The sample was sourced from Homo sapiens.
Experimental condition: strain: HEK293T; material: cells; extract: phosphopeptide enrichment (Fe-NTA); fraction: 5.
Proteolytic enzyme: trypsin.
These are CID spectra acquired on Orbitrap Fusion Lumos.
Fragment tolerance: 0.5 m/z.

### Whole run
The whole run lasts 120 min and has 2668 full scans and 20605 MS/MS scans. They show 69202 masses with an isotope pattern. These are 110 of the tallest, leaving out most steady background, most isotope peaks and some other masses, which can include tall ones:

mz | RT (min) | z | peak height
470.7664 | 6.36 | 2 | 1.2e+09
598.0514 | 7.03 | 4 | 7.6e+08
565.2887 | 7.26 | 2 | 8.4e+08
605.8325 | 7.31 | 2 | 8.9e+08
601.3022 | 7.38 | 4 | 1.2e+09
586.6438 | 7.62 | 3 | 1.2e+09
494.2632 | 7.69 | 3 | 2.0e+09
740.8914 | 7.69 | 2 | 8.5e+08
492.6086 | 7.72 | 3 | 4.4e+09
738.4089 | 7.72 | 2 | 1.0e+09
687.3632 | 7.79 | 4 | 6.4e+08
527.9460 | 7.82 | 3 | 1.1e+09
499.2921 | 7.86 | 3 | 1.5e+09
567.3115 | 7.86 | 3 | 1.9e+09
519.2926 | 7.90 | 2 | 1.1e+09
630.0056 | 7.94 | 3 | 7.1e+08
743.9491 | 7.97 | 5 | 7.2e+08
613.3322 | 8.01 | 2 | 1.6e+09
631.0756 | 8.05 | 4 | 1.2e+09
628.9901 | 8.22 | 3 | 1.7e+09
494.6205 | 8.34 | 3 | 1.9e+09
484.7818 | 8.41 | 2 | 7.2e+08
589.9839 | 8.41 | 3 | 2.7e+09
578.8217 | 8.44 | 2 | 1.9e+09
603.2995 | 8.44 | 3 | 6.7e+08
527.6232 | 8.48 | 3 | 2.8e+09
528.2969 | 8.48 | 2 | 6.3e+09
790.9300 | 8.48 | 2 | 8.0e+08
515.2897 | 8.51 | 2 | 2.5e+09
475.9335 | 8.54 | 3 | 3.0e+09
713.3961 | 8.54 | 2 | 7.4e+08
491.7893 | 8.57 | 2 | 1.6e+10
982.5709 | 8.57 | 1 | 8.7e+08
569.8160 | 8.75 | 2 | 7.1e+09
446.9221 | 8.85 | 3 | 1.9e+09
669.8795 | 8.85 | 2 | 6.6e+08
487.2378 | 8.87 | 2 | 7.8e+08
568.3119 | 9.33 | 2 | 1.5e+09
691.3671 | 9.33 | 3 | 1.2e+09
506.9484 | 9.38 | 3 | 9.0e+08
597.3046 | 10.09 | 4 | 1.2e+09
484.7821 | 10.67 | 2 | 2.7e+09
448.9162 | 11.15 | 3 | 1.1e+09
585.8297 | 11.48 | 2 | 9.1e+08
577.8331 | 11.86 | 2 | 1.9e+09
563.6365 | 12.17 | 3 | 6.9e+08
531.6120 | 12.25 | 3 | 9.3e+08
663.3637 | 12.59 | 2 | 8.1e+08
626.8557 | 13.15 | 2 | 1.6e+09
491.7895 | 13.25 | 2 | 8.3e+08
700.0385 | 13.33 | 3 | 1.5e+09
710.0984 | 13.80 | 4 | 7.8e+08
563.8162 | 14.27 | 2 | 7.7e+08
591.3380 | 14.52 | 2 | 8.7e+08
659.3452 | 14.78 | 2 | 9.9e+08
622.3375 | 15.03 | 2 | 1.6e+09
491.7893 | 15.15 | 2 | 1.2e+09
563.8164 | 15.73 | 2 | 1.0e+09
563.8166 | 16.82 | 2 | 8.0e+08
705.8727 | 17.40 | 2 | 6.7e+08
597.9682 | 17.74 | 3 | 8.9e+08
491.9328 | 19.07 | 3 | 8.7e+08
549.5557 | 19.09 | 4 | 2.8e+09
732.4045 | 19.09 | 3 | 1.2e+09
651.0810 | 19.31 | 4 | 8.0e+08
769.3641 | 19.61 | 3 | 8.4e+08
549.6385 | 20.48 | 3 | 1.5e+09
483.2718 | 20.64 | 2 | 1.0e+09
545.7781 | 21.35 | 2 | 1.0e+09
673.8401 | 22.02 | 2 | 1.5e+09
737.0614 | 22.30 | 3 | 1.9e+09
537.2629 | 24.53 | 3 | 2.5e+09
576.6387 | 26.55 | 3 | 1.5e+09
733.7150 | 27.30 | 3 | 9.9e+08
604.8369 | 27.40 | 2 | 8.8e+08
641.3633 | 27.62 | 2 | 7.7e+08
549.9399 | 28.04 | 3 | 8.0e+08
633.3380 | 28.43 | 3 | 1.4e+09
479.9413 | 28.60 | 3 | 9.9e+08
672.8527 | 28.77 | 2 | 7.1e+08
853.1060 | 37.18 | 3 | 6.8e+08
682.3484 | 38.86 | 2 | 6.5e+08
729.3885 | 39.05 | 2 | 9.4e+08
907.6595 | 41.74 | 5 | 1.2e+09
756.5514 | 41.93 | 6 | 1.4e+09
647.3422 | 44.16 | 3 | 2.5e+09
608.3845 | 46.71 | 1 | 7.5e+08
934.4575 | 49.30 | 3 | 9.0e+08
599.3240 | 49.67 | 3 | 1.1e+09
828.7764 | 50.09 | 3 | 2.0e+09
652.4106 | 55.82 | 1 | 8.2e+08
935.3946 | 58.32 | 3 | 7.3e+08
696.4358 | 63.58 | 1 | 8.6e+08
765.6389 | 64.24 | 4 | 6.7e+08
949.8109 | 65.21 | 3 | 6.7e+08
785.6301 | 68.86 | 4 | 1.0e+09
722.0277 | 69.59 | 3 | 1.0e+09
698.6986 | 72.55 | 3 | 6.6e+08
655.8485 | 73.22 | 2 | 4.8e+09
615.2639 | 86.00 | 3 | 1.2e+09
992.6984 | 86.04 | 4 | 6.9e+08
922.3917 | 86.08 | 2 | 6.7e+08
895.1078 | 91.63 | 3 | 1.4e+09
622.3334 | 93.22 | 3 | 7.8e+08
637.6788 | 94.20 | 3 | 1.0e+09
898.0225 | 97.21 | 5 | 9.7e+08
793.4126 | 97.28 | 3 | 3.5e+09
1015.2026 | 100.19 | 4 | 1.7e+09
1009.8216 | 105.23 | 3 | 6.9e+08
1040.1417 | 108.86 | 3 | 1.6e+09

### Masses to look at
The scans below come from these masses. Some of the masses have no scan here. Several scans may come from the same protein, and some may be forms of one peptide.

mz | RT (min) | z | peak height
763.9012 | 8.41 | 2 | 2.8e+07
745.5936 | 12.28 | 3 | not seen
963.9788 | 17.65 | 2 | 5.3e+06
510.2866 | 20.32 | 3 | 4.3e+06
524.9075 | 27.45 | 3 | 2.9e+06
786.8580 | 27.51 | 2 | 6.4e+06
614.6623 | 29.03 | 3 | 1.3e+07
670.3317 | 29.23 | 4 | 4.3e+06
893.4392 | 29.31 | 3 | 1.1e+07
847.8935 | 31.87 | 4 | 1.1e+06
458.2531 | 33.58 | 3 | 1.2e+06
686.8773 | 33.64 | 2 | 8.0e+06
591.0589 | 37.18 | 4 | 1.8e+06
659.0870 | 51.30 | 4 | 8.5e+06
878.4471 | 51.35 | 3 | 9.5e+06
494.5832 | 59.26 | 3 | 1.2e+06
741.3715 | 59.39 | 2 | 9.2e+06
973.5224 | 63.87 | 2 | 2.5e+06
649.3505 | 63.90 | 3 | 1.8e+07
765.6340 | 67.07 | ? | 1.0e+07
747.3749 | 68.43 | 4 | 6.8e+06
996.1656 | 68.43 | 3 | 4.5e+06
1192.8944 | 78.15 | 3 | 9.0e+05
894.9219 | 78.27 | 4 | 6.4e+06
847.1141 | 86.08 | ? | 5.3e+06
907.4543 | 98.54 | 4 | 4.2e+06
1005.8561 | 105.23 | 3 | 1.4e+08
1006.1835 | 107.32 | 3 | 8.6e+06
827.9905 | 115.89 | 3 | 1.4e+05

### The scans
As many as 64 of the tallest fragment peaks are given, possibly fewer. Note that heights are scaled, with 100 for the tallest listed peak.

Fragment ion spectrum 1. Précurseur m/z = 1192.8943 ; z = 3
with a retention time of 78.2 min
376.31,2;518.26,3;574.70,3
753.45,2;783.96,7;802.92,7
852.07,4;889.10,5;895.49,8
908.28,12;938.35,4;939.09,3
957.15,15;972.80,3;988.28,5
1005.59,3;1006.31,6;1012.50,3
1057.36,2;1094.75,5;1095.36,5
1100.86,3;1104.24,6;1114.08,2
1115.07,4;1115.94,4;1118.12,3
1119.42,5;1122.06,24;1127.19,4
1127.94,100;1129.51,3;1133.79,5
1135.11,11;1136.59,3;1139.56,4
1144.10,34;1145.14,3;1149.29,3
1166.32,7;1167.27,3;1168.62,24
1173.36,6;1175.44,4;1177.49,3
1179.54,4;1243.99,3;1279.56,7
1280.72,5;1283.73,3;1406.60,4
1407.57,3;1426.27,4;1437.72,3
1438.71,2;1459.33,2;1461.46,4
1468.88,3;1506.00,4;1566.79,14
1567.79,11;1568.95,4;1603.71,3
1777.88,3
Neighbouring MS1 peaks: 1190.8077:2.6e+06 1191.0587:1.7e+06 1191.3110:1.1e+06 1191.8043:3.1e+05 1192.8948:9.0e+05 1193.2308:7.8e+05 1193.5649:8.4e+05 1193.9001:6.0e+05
Likeliest peptide: [+229.1629]-GHNEGNQSLISAEPIVVS[+79.9663]S[+79.9663]DEEGPVEHK[+229.1629]
P(correct): 0.90
Also possible: none close
Annotation: 376.31: y_1, 895.49: y_6, 1279.56: b_10, 1437.72: b_12, 1566.79: b_13, 783.96: b_13++, 889.10: b_15++, 1136.59: y_8-NH3, 1603.71: y_12-H3PO4, 1406.60: y_24-H3PO4++, 908.28: y_14-H3PO4++ or y_22-NH3+++, 957.15: y_15-H3PO4++ or y_14++, 1280.72: b_10 iso1, 1438.71: b_12 iso1, 1567.79: b_13 iso1

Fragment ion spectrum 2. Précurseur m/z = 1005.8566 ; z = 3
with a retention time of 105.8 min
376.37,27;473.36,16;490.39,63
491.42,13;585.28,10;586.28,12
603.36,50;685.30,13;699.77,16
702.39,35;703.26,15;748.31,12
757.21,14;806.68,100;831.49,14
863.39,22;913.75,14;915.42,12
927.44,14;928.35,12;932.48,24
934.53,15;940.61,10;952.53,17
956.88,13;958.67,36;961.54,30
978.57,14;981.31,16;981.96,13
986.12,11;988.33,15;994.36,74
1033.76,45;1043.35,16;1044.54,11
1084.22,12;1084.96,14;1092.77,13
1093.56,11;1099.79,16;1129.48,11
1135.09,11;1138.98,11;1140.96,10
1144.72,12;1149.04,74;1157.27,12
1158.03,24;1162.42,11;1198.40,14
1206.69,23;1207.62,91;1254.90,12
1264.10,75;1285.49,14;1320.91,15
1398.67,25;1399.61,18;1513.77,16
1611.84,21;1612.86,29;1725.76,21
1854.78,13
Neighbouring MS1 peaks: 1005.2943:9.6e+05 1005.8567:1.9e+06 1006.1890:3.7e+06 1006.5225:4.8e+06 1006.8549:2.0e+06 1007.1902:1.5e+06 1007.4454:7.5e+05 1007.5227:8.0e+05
Likeliest peptide: [+229.1629]-LTQTS[+79.9663]STEQLNVLETETEVLNK[+229.1629]
P(correct): 0.25
Also possible: [+229.1629]-LTQTSST[+79.9663]EQLNVLETETEVLNK[+229.1629] (prob. 0.20); [+229.1629]-LTQT[+79.9663]SSTEQLNVLETETEVLNK[+229.1629] (prob. 0.20); [+229.1629]-LT[+79.9663]QTSSTEQLNVLETETEVLNK[+229.1629] (prob. 0.20); something unlisted (prob. 0.15)
Same sequence; the site is what is uncertain.
Annotation, taking the likeliest candidate: 376.37: y_1, 490.39: y_2, 603.36: y_3, 702.39: y_4, 831.49: y_5, 932.48: y_6, 1162.42: y_8, 994.36: y_15++, 1285.49: b_9, 1398.67: b_10, 1611.84: b_12, 806.68: b_12++, 863.39: b_13++, 1264.10: b_20++, 1320.91: b_21++, 473.36: y_2-NH3, 1144.72: y_8-H2O, 1513.77: b_12-H3PO4, 1033.76: b_16-H2O++, 1084.22: b_17-H2O++, 1254.90: b_20-H2O++, 757.21: b_11++ or b_12-H3PO4++, 927.44: b_6 or b_14++, 1158.03: b_19-H3PO4++ or b_18++, 491.42: y_2 iso1, 703.26: y_4 iso1, 1399.61: b_10 iso1

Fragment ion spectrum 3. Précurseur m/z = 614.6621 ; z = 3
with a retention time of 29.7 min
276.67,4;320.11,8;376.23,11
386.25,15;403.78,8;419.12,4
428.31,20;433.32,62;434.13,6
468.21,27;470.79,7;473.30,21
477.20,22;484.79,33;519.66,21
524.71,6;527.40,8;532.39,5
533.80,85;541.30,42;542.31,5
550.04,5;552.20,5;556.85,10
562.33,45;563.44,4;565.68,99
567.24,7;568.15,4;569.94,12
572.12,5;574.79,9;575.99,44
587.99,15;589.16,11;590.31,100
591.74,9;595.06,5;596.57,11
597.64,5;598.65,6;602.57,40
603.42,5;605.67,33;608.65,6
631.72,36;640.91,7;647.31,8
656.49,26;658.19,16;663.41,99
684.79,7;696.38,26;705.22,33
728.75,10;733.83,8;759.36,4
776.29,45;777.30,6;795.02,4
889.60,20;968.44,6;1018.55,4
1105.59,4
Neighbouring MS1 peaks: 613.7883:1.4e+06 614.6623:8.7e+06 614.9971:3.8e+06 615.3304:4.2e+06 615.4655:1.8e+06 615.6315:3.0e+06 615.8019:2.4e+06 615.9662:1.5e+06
Likeliest peptide: [+229.1629]-RPS[+79.9663]SSEIITEGK[+229.1629]
P(correct): 0.60
Also possible: [+229.1629]-RPSS[+79.9663]SEIITEGK[+229.1629] (prob. 0.25); [+229.1629]-RPSSS[+79.9663]EIITEGK[+229.1629] (prob. 0.10)
Same sequence; the site is what is uncertain.
Annotation, taking the likeliest candidate: 376.23: y_1, 433.32: y_2, 562.33: y_3, 663.41: y_4, 776.29: y_5, 889.60: y_6, 1018.55: y_7, 1105.59: y_8, 728.75: y_11++, 386.25: b_1, 477.20: b_6++, 533.80: b_7++, 590.31: b_8++, 640.91: b_9++, 705.22: b_10++, 733.83: b_11++, 587.99: y_9-H2O++, 276.67: b_3-H3PO4++, 320.11: b_4-H3PO4++, 428.31: b_6-H3PO4++, 468.21: b_6-H2O++, 968.44: b_7-H3PO4, 484.79: b_7-H3PO4++, 541.30: b_8-H3PO4++, 591.74: b_9-H3PO4++, 656.49: b_10-H3PO4++, 696.38: b_10-H2O++, 684.79: b_11-H3PO4++, 434.13: y_2 iso1, 563.44: y_3 iso1, 777.30: y_5 iso1

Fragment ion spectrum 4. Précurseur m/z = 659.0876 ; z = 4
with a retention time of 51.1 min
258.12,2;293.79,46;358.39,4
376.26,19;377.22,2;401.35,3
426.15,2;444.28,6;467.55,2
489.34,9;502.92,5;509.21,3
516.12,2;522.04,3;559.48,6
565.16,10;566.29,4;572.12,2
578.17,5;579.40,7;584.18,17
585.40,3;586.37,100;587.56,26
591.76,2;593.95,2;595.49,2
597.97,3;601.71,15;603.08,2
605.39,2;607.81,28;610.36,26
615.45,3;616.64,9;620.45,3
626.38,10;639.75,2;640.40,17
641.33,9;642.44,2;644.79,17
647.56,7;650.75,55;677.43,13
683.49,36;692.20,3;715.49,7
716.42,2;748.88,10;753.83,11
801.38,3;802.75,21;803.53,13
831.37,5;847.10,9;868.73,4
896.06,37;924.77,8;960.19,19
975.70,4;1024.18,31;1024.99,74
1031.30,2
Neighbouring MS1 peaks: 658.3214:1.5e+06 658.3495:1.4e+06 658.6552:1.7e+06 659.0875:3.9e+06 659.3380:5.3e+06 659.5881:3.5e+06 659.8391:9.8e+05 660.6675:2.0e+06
Likeliest peptide: [+229.1629]-VAYEGS[+79.9663]DSEK[+229.1629]GEGAEPLK[+229.1629]
P(correct): 0.85
Also possible: [+229.1629]-VAYEGSDS[+79.9663]EK[+229.1629]GEGAEPLK[+229.1629] (prob. 0.10)
Same sequence; the site is what is uncertain.
Annotation, taking the likeliest candidate: 376.26: y_1, 489.34: y_2, 586.37: y_3, 293.79: y_3++, 715.49: y_4, 1031.30: b_7, 802.75: b_10++, 831.37: b_11++, 896.06: b_12++, 960.19: b_14++, 753.83: b_10-H3PO4++, 847.10: b_12-H3PO4++, 975.70: b_15-H3PO4++, 1024.18: b_16-H3PO4++, 377.22: y_1 iso1, 587.56: y_3 iso1, 716.42: y_4 iso1

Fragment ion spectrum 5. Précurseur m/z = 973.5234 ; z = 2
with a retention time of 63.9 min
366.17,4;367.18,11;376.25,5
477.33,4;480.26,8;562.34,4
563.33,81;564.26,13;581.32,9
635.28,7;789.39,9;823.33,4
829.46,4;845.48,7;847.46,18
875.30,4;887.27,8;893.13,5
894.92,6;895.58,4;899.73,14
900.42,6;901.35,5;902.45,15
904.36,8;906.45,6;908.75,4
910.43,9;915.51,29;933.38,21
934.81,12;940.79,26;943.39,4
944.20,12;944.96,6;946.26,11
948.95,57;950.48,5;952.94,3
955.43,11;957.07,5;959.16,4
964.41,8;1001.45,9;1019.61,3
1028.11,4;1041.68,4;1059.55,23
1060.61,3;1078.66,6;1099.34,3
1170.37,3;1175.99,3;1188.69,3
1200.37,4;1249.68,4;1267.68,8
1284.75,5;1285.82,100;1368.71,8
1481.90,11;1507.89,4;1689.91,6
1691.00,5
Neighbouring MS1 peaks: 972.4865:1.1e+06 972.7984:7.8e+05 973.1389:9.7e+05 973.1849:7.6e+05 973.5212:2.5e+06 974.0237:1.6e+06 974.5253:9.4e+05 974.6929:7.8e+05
Likeliest peptide: [+229.1629]-HLT[+79.9663]PEPDIVASTK[+229.1629]
P(correct): 0.99
Also possible: none close
Annotation: 376.25: y_1, 477.33: y_2, 564.26: y_3, 635.28: y_4, 847.46: y_6, 1059.55: y_8, 1188.69: y_9, 1285.82: y_10, 367.18: b_1, 480.26: b_2, 887.27: b_5, 1099.34: b_7, 829.46: y_6-H2O, 1041.68: y_8-H2O, 1267.68: y_10-H2O, 1368.71: y_11-H3PO4, 1481.90: y_12-H3PO4, 563.33: b_3-H3PO4, 789.39: b_5-H3PO4, 1001.45: b_7-H3PO4, 1284.75: b_10-H3PO4, 964.41: prec-H2O++, 1060.61: y_8 iso1

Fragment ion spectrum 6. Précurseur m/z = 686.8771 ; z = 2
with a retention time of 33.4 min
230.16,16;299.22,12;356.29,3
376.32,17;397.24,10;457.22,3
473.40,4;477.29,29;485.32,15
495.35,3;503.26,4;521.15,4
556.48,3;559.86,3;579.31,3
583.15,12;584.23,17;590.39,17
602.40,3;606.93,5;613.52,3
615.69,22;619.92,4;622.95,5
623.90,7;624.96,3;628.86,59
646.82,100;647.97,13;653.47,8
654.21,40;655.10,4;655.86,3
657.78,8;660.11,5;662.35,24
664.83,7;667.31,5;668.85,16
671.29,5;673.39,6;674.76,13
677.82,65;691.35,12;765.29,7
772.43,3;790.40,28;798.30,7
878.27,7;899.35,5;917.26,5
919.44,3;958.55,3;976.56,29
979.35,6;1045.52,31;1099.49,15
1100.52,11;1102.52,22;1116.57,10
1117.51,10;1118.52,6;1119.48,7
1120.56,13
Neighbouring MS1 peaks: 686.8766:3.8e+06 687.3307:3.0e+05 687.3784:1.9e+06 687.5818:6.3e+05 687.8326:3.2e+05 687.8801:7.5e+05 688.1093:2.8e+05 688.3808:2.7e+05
Likeliest peptide: [+229.1629]-S[+79.9663]GEVTLTK[+229.1629]
P(correct): 0.99
Also possible: none close
Annotation: 376.32: y_1, 477.29: y_2, 590.39: y_3, 691.35: y_4, 790.40: y_5, 919.44: y_6, 976.56: y_7, 397.24: b_1, 583.15: b_3, 673.39: y_4-H2O, 772.43: y_5-H2O, 958.55: y_7-H2O, 356.29: b_2-H3PO4, 485.32: b_3-H3PO4, 584.23: b_4-H3PO4, 765.29: b_5-H2O, 798.30: b_6-H3PO4, 878.27: b_6-H2O, 899.35: b_7-H3PO4, 979.35: b_7-H2O, 677.82: prec-H2O++

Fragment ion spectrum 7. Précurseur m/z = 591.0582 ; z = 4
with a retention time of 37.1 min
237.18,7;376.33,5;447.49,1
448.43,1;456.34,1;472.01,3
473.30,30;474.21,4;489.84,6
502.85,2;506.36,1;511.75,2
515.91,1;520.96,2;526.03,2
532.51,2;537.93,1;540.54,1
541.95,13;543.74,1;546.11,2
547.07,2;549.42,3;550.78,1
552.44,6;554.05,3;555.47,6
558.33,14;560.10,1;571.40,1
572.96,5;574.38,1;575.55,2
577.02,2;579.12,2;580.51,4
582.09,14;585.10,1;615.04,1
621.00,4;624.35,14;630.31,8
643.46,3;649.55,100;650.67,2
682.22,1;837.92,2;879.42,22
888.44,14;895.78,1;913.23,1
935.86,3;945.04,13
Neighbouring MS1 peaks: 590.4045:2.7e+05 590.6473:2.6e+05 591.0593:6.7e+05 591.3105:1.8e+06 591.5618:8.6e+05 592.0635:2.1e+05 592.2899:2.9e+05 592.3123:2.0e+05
Likeliest peptide: [+229.1629]-VHGSLGDT[+79.9663]PRSEETLPK[+229.1629]
P(correct): 0.85
Also possible: [+229.1629]-VHGS[+79.9663]LGDTPRSEETLPK[+229.1629] (prob. 0.05)
Same sequence; the site is what is uncertain.
Annotation, taking the likeliest candidate: 376.33: y_1, 473.30: y_2, 237.18: y_2++, 643.46: y_9++, 837.92: b_13++, 888.44: b_14++, 945.04: b_15++, 879.42: b_14-H2O++, 630.31: b_15+++ or b_16-H3PO4+++, 474.21: y_2 iso1

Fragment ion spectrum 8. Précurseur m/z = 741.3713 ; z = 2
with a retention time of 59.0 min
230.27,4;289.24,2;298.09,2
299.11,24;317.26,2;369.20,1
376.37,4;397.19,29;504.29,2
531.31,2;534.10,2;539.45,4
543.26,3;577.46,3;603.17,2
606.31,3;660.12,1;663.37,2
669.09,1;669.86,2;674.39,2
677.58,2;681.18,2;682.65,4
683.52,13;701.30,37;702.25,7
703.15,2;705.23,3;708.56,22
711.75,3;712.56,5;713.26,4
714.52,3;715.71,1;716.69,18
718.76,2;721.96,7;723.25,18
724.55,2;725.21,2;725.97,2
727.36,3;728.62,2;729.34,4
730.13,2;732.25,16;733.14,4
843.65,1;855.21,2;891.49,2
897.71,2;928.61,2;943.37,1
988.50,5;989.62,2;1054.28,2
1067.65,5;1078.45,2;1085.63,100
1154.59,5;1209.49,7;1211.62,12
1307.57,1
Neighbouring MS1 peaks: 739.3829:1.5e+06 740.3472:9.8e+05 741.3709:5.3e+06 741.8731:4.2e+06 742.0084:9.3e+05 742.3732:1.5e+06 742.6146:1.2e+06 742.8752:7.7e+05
Likeliest peptide: [+229.1629]-S[+79.9663]PPSVQSLAMR
P(correct): 0.99
Also possible: none close
Annotation: 577.46: y_5, 705.23: y_6, 988.50: y_9, 1085.63: y_10, 543.26: y_10++, 397.19: b_1, 1067.65: y_10-H2O, 1078.45: b_9-H3PO4, 1209.49: b_10-H3PO4, 732.25: prec-H2O++, 989.62: y_9 iso1

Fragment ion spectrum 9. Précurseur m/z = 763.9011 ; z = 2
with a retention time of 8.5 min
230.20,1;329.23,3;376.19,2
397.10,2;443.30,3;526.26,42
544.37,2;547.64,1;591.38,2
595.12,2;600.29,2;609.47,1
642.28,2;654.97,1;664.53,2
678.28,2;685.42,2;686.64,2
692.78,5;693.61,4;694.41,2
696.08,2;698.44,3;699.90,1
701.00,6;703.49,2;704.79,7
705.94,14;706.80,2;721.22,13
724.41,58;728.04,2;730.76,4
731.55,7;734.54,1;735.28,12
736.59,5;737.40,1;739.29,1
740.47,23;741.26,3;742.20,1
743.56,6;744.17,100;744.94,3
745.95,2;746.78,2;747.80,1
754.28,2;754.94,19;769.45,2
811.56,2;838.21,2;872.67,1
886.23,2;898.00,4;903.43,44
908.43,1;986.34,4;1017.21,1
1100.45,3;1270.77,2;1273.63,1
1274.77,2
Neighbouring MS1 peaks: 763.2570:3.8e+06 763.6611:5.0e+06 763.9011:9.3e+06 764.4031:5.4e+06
Likeliest peptide: [+229.1629]-VNT[+79.9663]PAGSSQK[+229.1629]
P(correct): 0.95
Also possible: none close
Annotation: 376.19: y_1, 591.38: y_3, 735.28: y_5, 903.43: y_7, 329.23: b_1, 443.30: b_2, 721.22: b_4, 986.34: y_8-H3PO4, 1100.45: y_9-H3PO4, 526.26: b_3-H3PO4, 694.41: b_5-H3PO4, 754.94: prec-H2O++

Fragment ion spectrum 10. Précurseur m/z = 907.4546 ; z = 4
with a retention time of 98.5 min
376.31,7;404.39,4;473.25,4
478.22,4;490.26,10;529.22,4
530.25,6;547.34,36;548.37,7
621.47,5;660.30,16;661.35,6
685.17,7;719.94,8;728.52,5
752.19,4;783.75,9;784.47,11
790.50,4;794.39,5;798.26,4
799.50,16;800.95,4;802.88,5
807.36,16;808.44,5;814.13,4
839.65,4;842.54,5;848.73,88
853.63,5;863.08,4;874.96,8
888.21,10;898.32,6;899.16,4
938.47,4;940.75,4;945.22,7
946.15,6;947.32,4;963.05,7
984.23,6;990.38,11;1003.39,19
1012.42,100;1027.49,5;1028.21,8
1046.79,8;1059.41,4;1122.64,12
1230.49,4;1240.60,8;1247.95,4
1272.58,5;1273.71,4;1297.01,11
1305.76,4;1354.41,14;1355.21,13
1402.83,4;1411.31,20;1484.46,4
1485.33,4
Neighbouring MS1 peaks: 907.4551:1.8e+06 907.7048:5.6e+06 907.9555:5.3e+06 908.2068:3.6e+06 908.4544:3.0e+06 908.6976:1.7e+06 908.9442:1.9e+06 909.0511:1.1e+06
Likeliest peptide: [+229.1629]-DLK[+229.1629]IES[+79.9663]DVQEPTEPEDDLDIM[+15.9949]LGNK[+229.1629]
P(correct): 0.98
Also possible: none close
Annotation: 376.31: y_1, 490.26: y_2, 547.34: y_3, 660.30: y_4, 807.36: y_5, 802.88: y_12++, 719.94: b_8++, 783.75: b_9++, 848.73: b_10++, 1012.42: b_13++, 1297.01: b_18++, 1354.41: b_19++, 473.25: y_2-NH3, 530.25: y_3-NH3, 621.47: b_7-H3PO4++, 799.50: b_10-H3PO4++, 898.32: b_12-H3PO4++, 963.05: b_13-H3PO4++, 1003.39: b_13-NH3++ or b_13-H2O++, 548.37: y_3 iso1, 661.35: y_4 iso1, 808.44: y_5 iso1

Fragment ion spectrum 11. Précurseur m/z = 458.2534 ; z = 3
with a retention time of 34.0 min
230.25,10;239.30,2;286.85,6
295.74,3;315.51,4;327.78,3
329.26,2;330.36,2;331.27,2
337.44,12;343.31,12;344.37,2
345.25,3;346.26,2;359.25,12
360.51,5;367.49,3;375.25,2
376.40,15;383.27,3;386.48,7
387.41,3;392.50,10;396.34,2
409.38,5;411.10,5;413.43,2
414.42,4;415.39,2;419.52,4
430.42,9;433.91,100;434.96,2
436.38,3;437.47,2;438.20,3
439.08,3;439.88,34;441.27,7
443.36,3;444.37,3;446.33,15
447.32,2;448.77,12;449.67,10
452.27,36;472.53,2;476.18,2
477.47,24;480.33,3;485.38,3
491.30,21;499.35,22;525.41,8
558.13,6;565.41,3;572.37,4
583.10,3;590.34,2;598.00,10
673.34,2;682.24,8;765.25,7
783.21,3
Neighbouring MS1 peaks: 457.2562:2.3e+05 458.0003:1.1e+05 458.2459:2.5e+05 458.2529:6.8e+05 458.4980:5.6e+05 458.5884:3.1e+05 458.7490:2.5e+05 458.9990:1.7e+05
Likeliest peptide: [+229.1629]-S[+79.9663]GEVTLTK[+229.1629]
P(correct): 0.95
Also possible: none close
Annotation: 376.40: y_1, 477.47: y_2, 682.24: b_4, 392.50: b_5++, 448.77: b_6++, 499.35: b_7++, 359.25: y_1-NH3, 337.44: y_4-H2O++, 485.38: b_3-H3PO4, 343.31: b_5-H3PO4++, 439.88: b_6-H2O++, 452.27: prec-H2O+++

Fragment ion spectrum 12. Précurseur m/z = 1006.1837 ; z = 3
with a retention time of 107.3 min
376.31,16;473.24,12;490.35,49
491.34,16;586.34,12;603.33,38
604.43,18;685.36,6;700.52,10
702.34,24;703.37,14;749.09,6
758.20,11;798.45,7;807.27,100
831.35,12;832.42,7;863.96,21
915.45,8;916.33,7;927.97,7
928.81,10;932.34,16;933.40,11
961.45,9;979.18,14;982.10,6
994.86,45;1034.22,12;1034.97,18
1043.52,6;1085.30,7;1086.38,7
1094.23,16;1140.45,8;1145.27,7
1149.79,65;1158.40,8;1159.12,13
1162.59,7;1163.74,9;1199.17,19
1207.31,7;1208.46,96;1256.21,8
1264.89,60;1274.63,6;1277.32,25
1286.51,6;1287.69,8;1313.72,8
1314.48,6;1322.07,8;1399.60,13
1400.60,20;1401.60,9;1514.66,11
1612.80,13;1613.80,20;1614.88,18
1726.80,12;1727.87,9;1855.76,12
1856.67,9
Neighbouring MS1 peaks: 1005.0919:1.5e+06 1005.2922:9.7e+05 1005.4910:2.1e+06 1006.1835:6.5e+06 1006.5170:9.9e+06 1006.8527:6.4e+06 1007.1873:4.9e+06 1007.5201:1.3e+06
Likeliest peptide: [+229.1629]-LTQTSST[+79.9663]EQ[+0.9840]LNVLETETEVLNK[+229.1629]
P(correct): 0.45
Also possible: [+229.1629]-LTQ[+0.9840]TSST[+79.9663]EQLNVLETETEVLNK[+229.1629] (prob. 0.40); something unlisted (prob. 0.15)
Annotation, taking the likeliest candidate: 376.31: y_1, 490.35: y_2, 603.33: y_3, 702.34: y_4, 831.35: y_5, 932.34: y_6, 1162.59: y_8, 994.86: y_15++, 1286.51: b_9, 1399.60: b_10, 700.52: b_10++, 1612.80: b_12, 807.27: b_12++, 927.97: b_14++, 473.24: y_2-NH3, 586.34: y_3-NH3, 685.36: y_4-NH3, 915.45: y_6-NH3, 1274.63: y_9-NH3, 1163.74: y_18-H2O++, 1140.45: b_8-NH3, 1514.66: b_12-H3PO4, 758.20: b_12-H3PO4++, 1034.22: b_16-H2O++, 1158.40: b_18++ or b_19-H3PO4++, 491.34: y_2 iso1, 604.43: y_3 iso1, 703.37: y_4 iso1, 832.42: y_5 iso1, 933.40: y_6 iso1

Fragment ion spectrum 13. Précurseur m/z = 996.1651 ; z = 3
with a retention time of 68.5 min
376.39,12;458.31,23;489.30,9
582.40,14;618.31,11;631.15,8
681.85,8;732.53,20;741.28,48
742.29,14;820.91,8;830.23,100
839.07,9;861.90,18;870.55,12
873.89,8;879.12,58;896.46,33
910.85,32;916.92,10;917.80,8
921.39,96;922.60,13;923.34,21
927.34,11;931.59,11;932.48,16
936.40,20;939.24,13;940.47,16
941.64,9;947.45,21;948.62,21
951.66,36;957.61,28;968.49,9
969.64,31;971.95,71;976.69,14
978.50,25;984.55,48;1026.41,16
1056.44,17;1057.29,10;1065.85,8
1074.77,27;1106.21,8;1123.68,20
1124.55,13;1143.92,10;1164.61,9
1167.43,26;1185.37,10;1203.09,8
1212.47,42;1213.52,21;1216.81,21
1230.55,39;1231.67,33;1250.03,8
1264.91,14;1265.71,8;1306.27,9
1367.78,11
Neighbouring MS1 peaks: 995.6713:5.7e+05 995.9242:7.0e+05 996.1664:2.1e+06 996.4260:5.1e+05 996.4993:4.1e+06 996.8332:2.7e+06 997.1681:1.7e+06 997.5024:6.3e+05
Likeliest peptide: [+229.1629]-VEPADSVESSPPSITHS[+79.9663]PQNELK[+229.1629]
P(correct): 0.99
Also possible: none close
Annotation: 376.39: y_1, 489.30: y_2, 618.31: y_3, 732.53: y_4, 957.61: y_6, 879.12: y_13++, 1123.68: y_18++, 1216.81: y_20++, 458.31: b_2, 741.28: b_5, 927.34: b_7, 1056.44: b_8, 1230.55: b_10, 1185.37: b_20++, 1250.03: b_21++, 1306.27: b_22++, 940.47: y_6-NH3, 1074.77: y_18-H3PO4++, 830.23: y_13-H3PO4++ or y_12++, 742.29: b_5 iso1, 941.64: y_6-NH3 iso1, 1057.29: b_8 iso1, 1231.67: b_10 iso1

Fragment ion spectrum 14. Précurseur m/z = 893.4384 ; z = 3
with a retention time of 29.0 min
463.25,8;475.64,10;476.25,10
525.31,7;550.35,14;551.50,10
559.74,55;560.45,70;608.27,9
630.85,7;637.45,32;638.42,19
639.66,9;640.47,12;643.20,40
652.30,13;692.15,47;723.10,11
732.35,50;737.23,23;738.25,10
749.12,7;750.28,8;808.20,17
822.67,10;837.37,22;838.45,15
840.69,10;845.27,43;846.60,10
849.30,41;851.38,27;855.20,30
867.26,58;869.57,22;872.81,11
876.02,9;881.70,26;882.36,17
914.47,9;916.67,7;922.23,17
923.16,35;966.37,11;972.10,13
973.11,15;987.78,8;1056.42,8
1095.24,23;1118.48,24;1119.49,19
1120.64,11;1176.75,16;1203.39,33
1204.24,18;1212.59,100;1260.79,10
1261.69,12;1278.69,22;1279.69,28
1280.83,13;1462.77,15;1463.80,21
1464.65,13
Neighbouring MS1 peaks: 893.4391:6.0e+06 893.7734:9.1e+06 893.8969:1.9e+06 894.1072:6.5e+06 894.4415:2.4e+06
Likeliest peptide: [+229.1629]-YNTEGRVS[+79.9663]PSPSQESLSSSK[+229.1629]
P(correct): 0.90
Also possible: [+229.1629]-YNTEGRVSPS[+79.9663]PSQESLSSSK[+229.1629] (prob. 0.10)
Same sequence; the site is what is uncertain.
Annotation, taking the likeliest candidate: 463.25: y_2, 550.35: y_3, 637.45: y_4, 750.28: y_5, 837.37: y_6, 966.37: y_7, 1278.69: y_10, 1462.77: y_12, 732.35: y_12++, 608.27: b_3, 737.23: b_4, 475.64: b_6++, 525.31: b_7++, 749.12: b_11++, 630.85: y_10-H2O++, 1118.48: b_8-H3PO4, 559.74: b_8-H3PO4++, 808.20: b_13-H3PO4++, 738.25: b_4 iso1, 838.45: y_6 iso1, 1119.49: b_8-H3PO4 iso1

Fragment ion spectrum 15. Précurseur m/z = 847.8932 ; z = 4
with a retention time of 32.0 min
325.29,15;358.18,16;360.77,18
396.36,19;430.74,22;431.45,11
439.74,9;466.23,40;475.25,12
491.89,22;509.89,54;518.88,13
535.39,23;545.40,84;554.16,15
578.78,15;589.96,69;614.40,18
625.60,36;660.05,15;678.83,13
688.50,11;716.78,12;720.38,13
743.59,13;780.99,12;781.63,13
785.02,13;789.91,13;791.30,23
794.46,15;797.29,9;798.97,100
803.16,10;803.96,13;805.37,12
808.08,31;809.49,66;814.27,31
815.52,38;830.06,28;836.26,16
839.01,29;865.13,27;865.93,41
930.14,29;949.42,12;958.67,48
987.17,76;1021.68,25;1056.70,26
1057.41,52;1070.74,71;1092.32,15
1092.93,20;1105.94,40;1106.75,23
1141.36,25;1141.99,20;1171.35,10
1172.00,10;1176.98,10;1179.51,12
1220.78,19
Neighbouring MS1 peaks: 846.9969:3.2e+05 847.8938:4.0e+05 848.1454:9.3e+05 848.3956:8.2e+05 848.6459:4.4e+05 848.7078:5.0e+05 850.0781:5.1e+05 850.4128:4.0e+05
Likeliest peptide: [+229.1629]-GAPPPAASASAAAS[+79.9663]GGEDEEEASSPDSGHLK[+229.1629]
P(correct): 0.95
Also possible: none close
Annotation: 491.89: y_7++, 578.78: y_9++, 743.59: y_12++, 808.08: y_13++, 930.14: y_15++, 958.67: y_16++, 987.17: y_17++, 1070.74: y_18++, 1105.94: y_19++, 1141.36: y_20++, 1176.98: y_21++, 1220.78: y_22++, 814.27: y_22+++, 358.18: b_2, 720.38: b_6, 791.30: b_7, 1021.68: y_18-H3PO4++, 688.50: b_15-H3PO4++, 716.78: b_16-H3PO4++, 839.01: b_18-H3PO4++, 614.40: y_10++ or y_15-H2O+++, 949.42: b_9 or y_16-H2O++

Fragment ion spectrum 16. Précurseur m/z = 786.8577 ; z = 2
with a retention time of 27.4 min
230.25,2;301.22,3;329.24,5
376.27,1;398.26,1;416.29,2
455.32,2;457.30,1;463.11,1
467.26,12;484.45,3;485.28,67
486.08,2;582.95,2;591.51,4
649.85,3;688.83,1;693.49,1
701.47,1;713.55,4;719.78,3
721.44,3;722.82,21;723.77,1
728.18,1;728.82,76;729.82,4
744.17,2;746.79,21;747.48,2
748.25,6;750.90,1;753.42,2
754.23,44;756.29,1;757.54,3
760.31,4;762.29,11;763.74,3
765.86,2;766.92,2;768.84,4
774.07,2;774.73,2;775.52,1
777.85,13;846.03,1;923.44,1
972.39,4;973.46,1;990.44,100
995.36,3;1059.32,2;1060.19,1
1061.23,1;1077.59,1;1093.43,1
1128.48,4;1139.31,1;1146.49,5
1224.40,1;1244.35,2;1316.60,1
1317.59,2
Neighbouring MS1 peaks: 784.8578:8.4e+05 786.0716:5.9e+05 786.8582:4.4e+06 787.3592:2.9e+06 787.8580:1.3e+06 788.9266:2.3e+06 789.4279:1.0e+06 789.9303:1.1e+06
Likeliest peptide: [+229.1629]-VSS[+79.9663]PPNAMMSSR
P(correct): 0.95
Also possible: none close
Annotation: 990.44: y_9, 329.24: b_1, 416.29: b_2, 972.39: y_9-H2O, 1146.49: y_11-H3PO4, 485.28: b_3-H3PO4, 760.31: b_5-NH3, 995.36: b_8-H3PO4, 301.22: a_1, 777.85: prec-H2O++, 486.08: b_3-H3PO4 iso1

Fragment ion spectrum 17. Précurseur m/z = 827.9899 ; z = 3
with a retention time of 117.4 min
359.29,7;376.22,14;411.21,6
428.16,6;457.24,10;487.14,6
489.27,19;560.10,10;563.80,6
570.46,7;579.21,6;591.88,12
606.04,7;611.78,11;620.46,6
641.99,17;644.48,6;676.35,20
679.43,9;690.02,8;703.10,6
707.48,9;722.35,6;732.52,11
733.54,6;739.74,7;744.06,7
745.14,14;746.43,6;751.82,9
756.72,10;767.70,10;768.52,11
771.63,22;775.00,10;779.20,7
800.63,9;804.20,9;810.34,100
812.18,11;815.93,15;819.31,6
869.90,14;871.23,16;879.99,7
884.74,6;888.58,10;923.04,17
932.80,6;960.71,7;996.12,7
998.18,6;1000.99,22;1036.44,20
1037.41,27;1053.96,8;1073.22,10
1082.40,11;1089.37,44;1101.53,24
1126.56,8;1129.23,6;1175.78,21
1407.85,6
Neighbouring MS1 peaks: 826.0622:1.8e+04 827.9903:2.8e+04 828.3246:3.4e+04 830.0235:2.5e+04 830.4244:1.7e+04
Likeliest peptide: unidentified

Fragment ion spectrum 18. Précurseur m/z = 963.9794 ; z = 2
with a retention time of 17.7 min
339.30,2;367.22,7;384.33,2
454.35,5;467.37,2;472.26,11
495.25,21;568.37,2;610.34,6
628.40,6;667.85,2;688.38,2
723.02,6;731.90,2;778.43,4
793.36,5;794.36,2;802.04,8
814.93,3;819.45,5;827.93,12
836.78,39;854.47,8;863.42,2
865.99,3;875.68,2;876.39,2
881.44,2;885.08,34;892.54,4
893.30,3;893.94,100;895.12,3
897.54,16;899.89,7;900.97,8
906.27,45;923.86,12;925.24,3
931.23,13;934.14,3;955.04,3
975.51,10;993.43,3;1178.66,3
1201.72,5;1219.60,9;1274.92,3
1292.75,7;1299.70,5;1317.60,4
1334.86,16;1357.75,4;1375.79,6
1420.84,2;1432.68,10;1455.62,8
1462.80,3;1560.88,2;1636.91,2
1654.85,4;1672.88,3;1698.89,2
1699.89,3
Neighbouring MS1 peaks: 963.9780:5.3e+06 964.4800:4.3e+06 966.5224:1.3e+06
Likeliest peptide: [+229.1629]-HQPWQSPERPLS[+79.9663]R
P(correct): 0.75
Also possible: [+229.1629]-HQPWQS[+79.9663]PERPLSR (prob. 0.25)
Same sequence; the site is what is uncertain.
Annotation, taking the likeliest candidate: 1432.68: y_11, 367.22: b_1, 495.25: b_2, 778.43: b_4, 993.43: b_6, 1219.60: b_8, 1375.79: b_9, 454.35: y_4-H3PO4, 610.34: y_5-H3PO4, 819.45: y_6-H2O, 1317.60: y_10-H2O, 1334.86: y_11-H3PO4, 667.85: y_11-H3PO4++, 1462.80: y_12-H3PO4, 731.90: y_12-H3PO4++, 975.51: b_6-H2O, 1201.72: b_8-H2O, 1357.75: b_9-H2O, 1455.62: b_10-NH3, 1654.85: b_12-H3PO4, 827.93: b_12-H3PO4++, 339.30: a_1, 467.37: a_2, 955.04: prec-H2O++

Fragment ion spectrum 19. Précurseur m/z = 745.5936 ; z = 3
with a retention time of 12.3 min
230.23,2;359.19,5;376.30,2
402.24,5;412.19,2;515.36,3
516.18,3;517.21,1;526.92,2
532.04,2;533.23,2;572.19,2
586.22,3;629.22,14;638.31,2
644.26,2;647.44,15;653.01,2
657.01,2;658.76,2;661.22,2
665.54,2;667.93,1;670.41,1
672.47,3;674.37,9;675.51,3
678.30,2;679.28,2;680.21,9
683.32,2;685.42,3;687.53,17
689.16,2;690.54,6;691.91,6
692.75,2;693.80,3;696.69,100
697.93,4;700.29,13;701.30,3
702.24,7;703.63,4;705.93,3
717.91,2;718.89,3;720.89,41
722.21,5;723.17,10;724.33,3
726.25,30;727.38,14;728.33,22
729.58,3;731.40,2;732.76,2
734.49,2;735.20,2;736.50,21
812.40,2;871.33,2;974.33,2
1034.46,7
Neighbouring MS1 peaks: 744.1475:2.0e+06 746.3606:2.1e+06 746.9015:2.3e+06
Likeliest peptide: unidentified

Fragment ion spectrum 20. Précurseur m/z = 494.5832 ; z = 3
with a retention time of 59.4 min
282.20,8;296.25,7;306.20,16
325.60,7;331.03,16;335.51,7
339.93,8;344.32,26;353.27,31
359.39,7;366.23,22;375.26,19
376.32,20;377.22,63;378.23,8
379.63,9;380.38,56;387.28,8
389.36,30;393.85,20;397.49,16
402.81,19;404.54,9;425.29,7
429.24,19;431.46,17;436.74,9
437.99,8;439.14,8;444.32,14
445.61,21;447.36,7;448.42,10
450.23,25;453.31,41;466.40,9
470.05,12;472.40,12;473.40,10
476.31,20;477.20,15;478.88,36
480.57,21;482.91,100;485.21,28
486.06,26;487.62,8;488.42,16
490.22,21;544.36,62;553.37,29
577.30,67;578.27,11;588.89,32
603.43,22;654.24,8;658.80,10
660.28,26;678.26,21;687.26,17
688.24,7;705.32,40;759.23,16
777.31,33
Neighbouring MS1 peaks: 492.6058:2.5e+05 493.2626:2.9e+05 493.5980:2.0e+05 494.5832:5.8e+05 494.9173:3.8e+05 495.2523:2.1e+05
Likeliest peptide: [+229.1629]-S[+79.9663]PPSVQSLAMR
P(correct): 0.98
Also possible: none close
Annotation: 306.20: y_2, 377.22: y_3, 490.22: y_4, 577.30: y_5, 705.32: y_6, 353.27: y_6++, 402.81: y_7++, 678.26: b_4, 777.31: b_5, 389.36: b_5++, 453.31: b_6++, 553.37: b_8++, 588.89: b_9++, 654.24: b_10++, 660.28: b_4-H2O, 380.38: b_5-H2O++, 487.62: b_7-H2O++, 544.36: b_8-H2O++, 378.23: y_3 iso1, 578.27: y_5 iso1

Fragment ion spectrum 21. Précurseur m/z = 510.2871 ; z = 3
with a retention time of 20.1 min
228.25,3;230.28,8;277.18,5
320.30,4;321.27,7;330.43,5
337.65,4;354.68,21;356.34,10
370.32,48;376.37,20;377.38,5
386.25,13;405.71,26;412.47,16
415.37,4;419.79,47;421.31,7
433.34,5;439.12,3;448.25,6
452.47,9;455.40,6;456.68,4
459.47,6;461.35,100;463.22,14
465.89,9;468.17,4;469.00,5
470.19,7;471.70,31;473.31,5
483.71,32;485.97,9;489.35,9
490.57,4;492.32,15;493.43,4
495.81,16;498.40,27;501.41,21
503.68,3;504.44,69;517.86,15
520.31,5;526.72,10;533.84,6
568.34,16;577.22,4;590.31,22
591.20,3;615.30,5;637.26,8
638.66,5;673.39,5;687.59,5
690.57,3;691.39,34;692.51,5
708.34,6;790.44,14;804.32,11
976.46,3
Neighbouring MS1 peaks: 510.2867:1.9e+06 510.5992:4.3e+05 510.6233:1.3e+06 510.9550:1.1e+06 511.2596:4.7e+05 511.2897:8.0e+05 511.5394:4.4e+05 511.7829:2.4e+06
Compared with scan 6, this peptide measures about 156.10 Da heavier. The peaks in common include that scan's y_1, y_3, y_4, y_5 and y_7.
Likeliest peptide: [+229.1629]-RS[+79.9663]GEVTLTK[+229.1629]
P(correct): 0.99
Also possible: none close
Annotation: 376.37: y_1, 590.31: y_3, 691.39: y_4, 790.44: y_5, 976.46: y_7, 386.25: b_1, 277.18: b_2++, 370.32: b_4++, 419.79: b_5++, 470.19: b_6++, 526.72: b_7++, 577.22: b_8++, 673.39: y_4-H2O, 228.25: b_2-H3PO4++, 321.27: b_4-H3PO4++, 421.31: b_6-H3PO4++, 461.35: b_6-H2O++, 517.86: b_7-H2O++, 568.34: b_8-H2O++, 504.44: prec-H2O+++, 377.38: y_1 iso1, 591.20: y_3 iso1, 692.51: y_4 iso1

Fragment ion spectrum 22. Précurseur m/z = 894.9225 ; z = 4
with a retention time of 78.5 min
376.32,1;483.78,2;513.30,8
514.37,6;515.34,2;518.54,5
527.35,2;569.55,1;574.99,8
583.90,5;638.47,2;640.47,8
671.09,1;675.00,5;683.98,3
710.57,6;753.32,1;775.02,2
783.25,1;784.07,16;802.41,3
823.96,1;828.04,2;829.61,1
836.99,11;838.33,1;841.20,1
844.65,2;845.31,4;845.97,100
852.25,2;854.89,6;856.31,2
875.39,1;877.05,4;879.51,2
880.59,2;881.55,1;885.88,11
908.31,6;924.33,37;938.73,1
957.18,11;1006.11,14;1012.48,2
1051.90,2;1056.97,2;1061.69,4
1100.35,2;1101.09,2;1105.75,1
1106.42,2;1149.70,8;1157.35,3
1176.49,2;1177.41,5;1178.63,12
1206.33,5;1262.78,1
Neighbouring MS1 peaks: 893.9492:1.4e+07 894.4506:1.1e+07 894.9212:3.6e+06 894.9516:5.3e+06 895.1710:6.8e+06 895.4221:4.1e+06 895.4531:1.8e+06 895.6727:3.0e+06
Likeliest peptide: [+229.1629]-GHNEGNQSLISAEPIVVS[+79.9663]S[+79.9663]DEEGPVEHK[+229.1629]
P(correct): 0.98
Also possible: none close
Annotation: 513.30: y_2, 1006.11: y_15++, 1206.33: y_19++, 483.78: b_7++, 527.35: b_8++, 583.90: b_9++, 640.47: b_10++, 683.98: b_11++, 784.07: b_13++, 1157.35: y_19-H3PO4++, 574.99: b_9-H2O++, 957.18: y_15-H3PO4++ or y_14++

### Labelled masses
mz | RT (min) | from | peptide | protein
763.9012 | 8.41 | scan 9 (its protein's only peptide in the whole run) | [+229.1629]-VNT[+79.9663]PAGSSQK[+229.1629] | VPS72 (rests on one peptide)
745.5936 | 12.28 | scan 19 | unknown | -
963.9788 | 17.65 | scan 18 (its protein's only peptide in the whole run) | [+229.1629]-HQPWQSPERPLS[+79.9663]R (site uncertain) | ELAC2 (rests on one peptide)
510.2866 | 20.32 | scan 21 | [+229.1629]-RS[+79.9663]GEVTLTK[+229.1629] | EHMT2
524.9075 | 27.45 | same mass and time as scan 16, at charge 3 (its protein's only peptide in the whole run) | [+229.1629]-VSS[+79.9663]PPNAMMSSR | NCOA3 (rests on one peptide)
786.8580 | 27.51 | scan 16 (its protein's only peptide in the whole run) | [+229.1629]-VSS[+79.9663]PPNAMMSSR | NCOA3 (rests on one peptide)
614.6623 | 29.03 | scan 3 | [+229.1629]-RPS[+79.9663]SSEIITEGK[+229.1629] (site uncertain) | SENP7
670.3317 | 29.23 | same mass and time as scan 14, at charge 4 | [+229.1629]-YNTEGRVS[+79.9663]PSPSQESLSSSK[+229.1629] (site uncertain) | WDR44
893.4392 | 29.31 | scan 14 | [+229.1629]-YNTEGRVS[+79.9663]PSPSQESLSSSK[+229.1629] (site uncertain) | WDR44
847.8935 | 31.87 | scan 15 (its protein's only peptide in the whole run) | [+229.1629]-GAPPPAASASAAAS[+79.9663]GGEDEEEASSPDSGHLK[+229.1629] | ZNF367 (rests on one peptide)
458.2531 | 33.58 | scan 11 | [+229.1629]-S[+79.9663]GEVTLTK[+229.1629] | EHMT2
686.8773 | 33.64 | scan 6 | [+229.1629]-S[+79.9663]GEVTLTK[+229.1629] | EHMT2
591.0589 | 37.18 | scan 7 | [+229.1629]-VHGSLGDT[+79.9663]PRSEETLPK[+229.1629] (site uncertain) | EHMT2
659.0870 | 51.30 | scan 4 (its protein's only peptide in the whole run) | [+229.1629]-VAYEGS[+79.9663]DSEK[+229.1629]GEGAEPLK[+229.1629] (site uncertain) | NTHL1 (rests on one peptide)
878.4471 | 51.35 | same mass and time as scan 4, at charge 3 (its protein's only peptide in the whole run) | [+229.1629]-VAYEGS[+79.9663]DSEK[+229.1629]GEGAEPLK[+229.1629] (site uncertain) | NTHL1 (rests on one peptide)
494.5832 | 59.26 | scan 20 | [+229.1629]-S[+79.9663]PPSVQSLAMR | EHMT2
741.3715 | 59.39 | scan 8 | [+229.1629]-S[+79.9663]PPSVQSLAMR | EHMT2
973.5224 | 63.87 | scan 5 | [+229.1629]-HLT[+79.9663]PEPDIVASTK[+229.1629] | WDR44
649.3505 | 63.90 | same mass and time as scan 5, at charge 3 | [+229.1629]-HLT[+79.9663]PEPDIVASTK[+229.1629] | WDR44
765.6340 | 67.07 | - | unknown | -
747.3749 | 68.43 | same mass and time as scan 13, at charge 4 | [+229.1629]-VEPADSVESSPPSITHS[+79.9663]PQNELK[+229.1629] | ZNF800
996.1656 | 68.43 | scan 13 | [+229.1629]-VEPADSVESSPPSITHS[+79.9663]PQNELK[+229.1629] | ZNF800
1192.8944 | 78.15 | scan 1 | [+229.1629]-GHNEGNQSLISAEPIVVS[+79.9663]S[+79.9663]DEEGPVEHK[+229.1629] | SENP7
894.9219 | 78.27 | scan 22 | [+229.1629]-GHNEGNQSLISAEPIVVS[+79.9663]S[+79.9663]DEEGPVEHK[+229.1629] | SENP7
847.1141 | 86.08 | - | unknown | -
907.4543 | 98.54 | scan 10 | [+229.1629]-DLK[+229.1629]IES[+79.9663]DVQEPTEPEDDLDIM[+15.9949]LGNK[+229.1629] | EIF2S2
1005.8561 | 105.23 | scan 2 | [+229.1629]-LTQTS[+79.9663]STEQLNVLETETEVLNK[+229.1629] (site uncertain) | WDR44
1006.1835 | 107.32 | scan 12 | [+229.1629]-LTQTSST[+79.9663]EQ[+0.9840]LNVLETETEVLNK[+229.1629] (uncertain) | WDR44
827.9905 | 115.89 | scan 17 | unknown | -

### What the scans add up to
- Scans 1, 3 and 22: 2 peptides of Sentrin-specific protease 7 (SENP7, Q9BQF6). These scans cover residues 9-20 and 426-453 of its 1050 residues.
- Scans 2, 5, 12 and 14: 3 peptides of WD repeat-containing protein 44 (WDR44, Q5JSH3). These scans cover residues 157-178, 217-229 and 554-573 of its 913 residues.
- Scans 6, 7, 8, 11, 20 and 21: 4 peptides of Histone-lysine N-methyltransferase EHMT2 (EHMT2, Q96KQ7). These scans cover residues 37-53, 140-150 and 245-253 of its 1210 residues.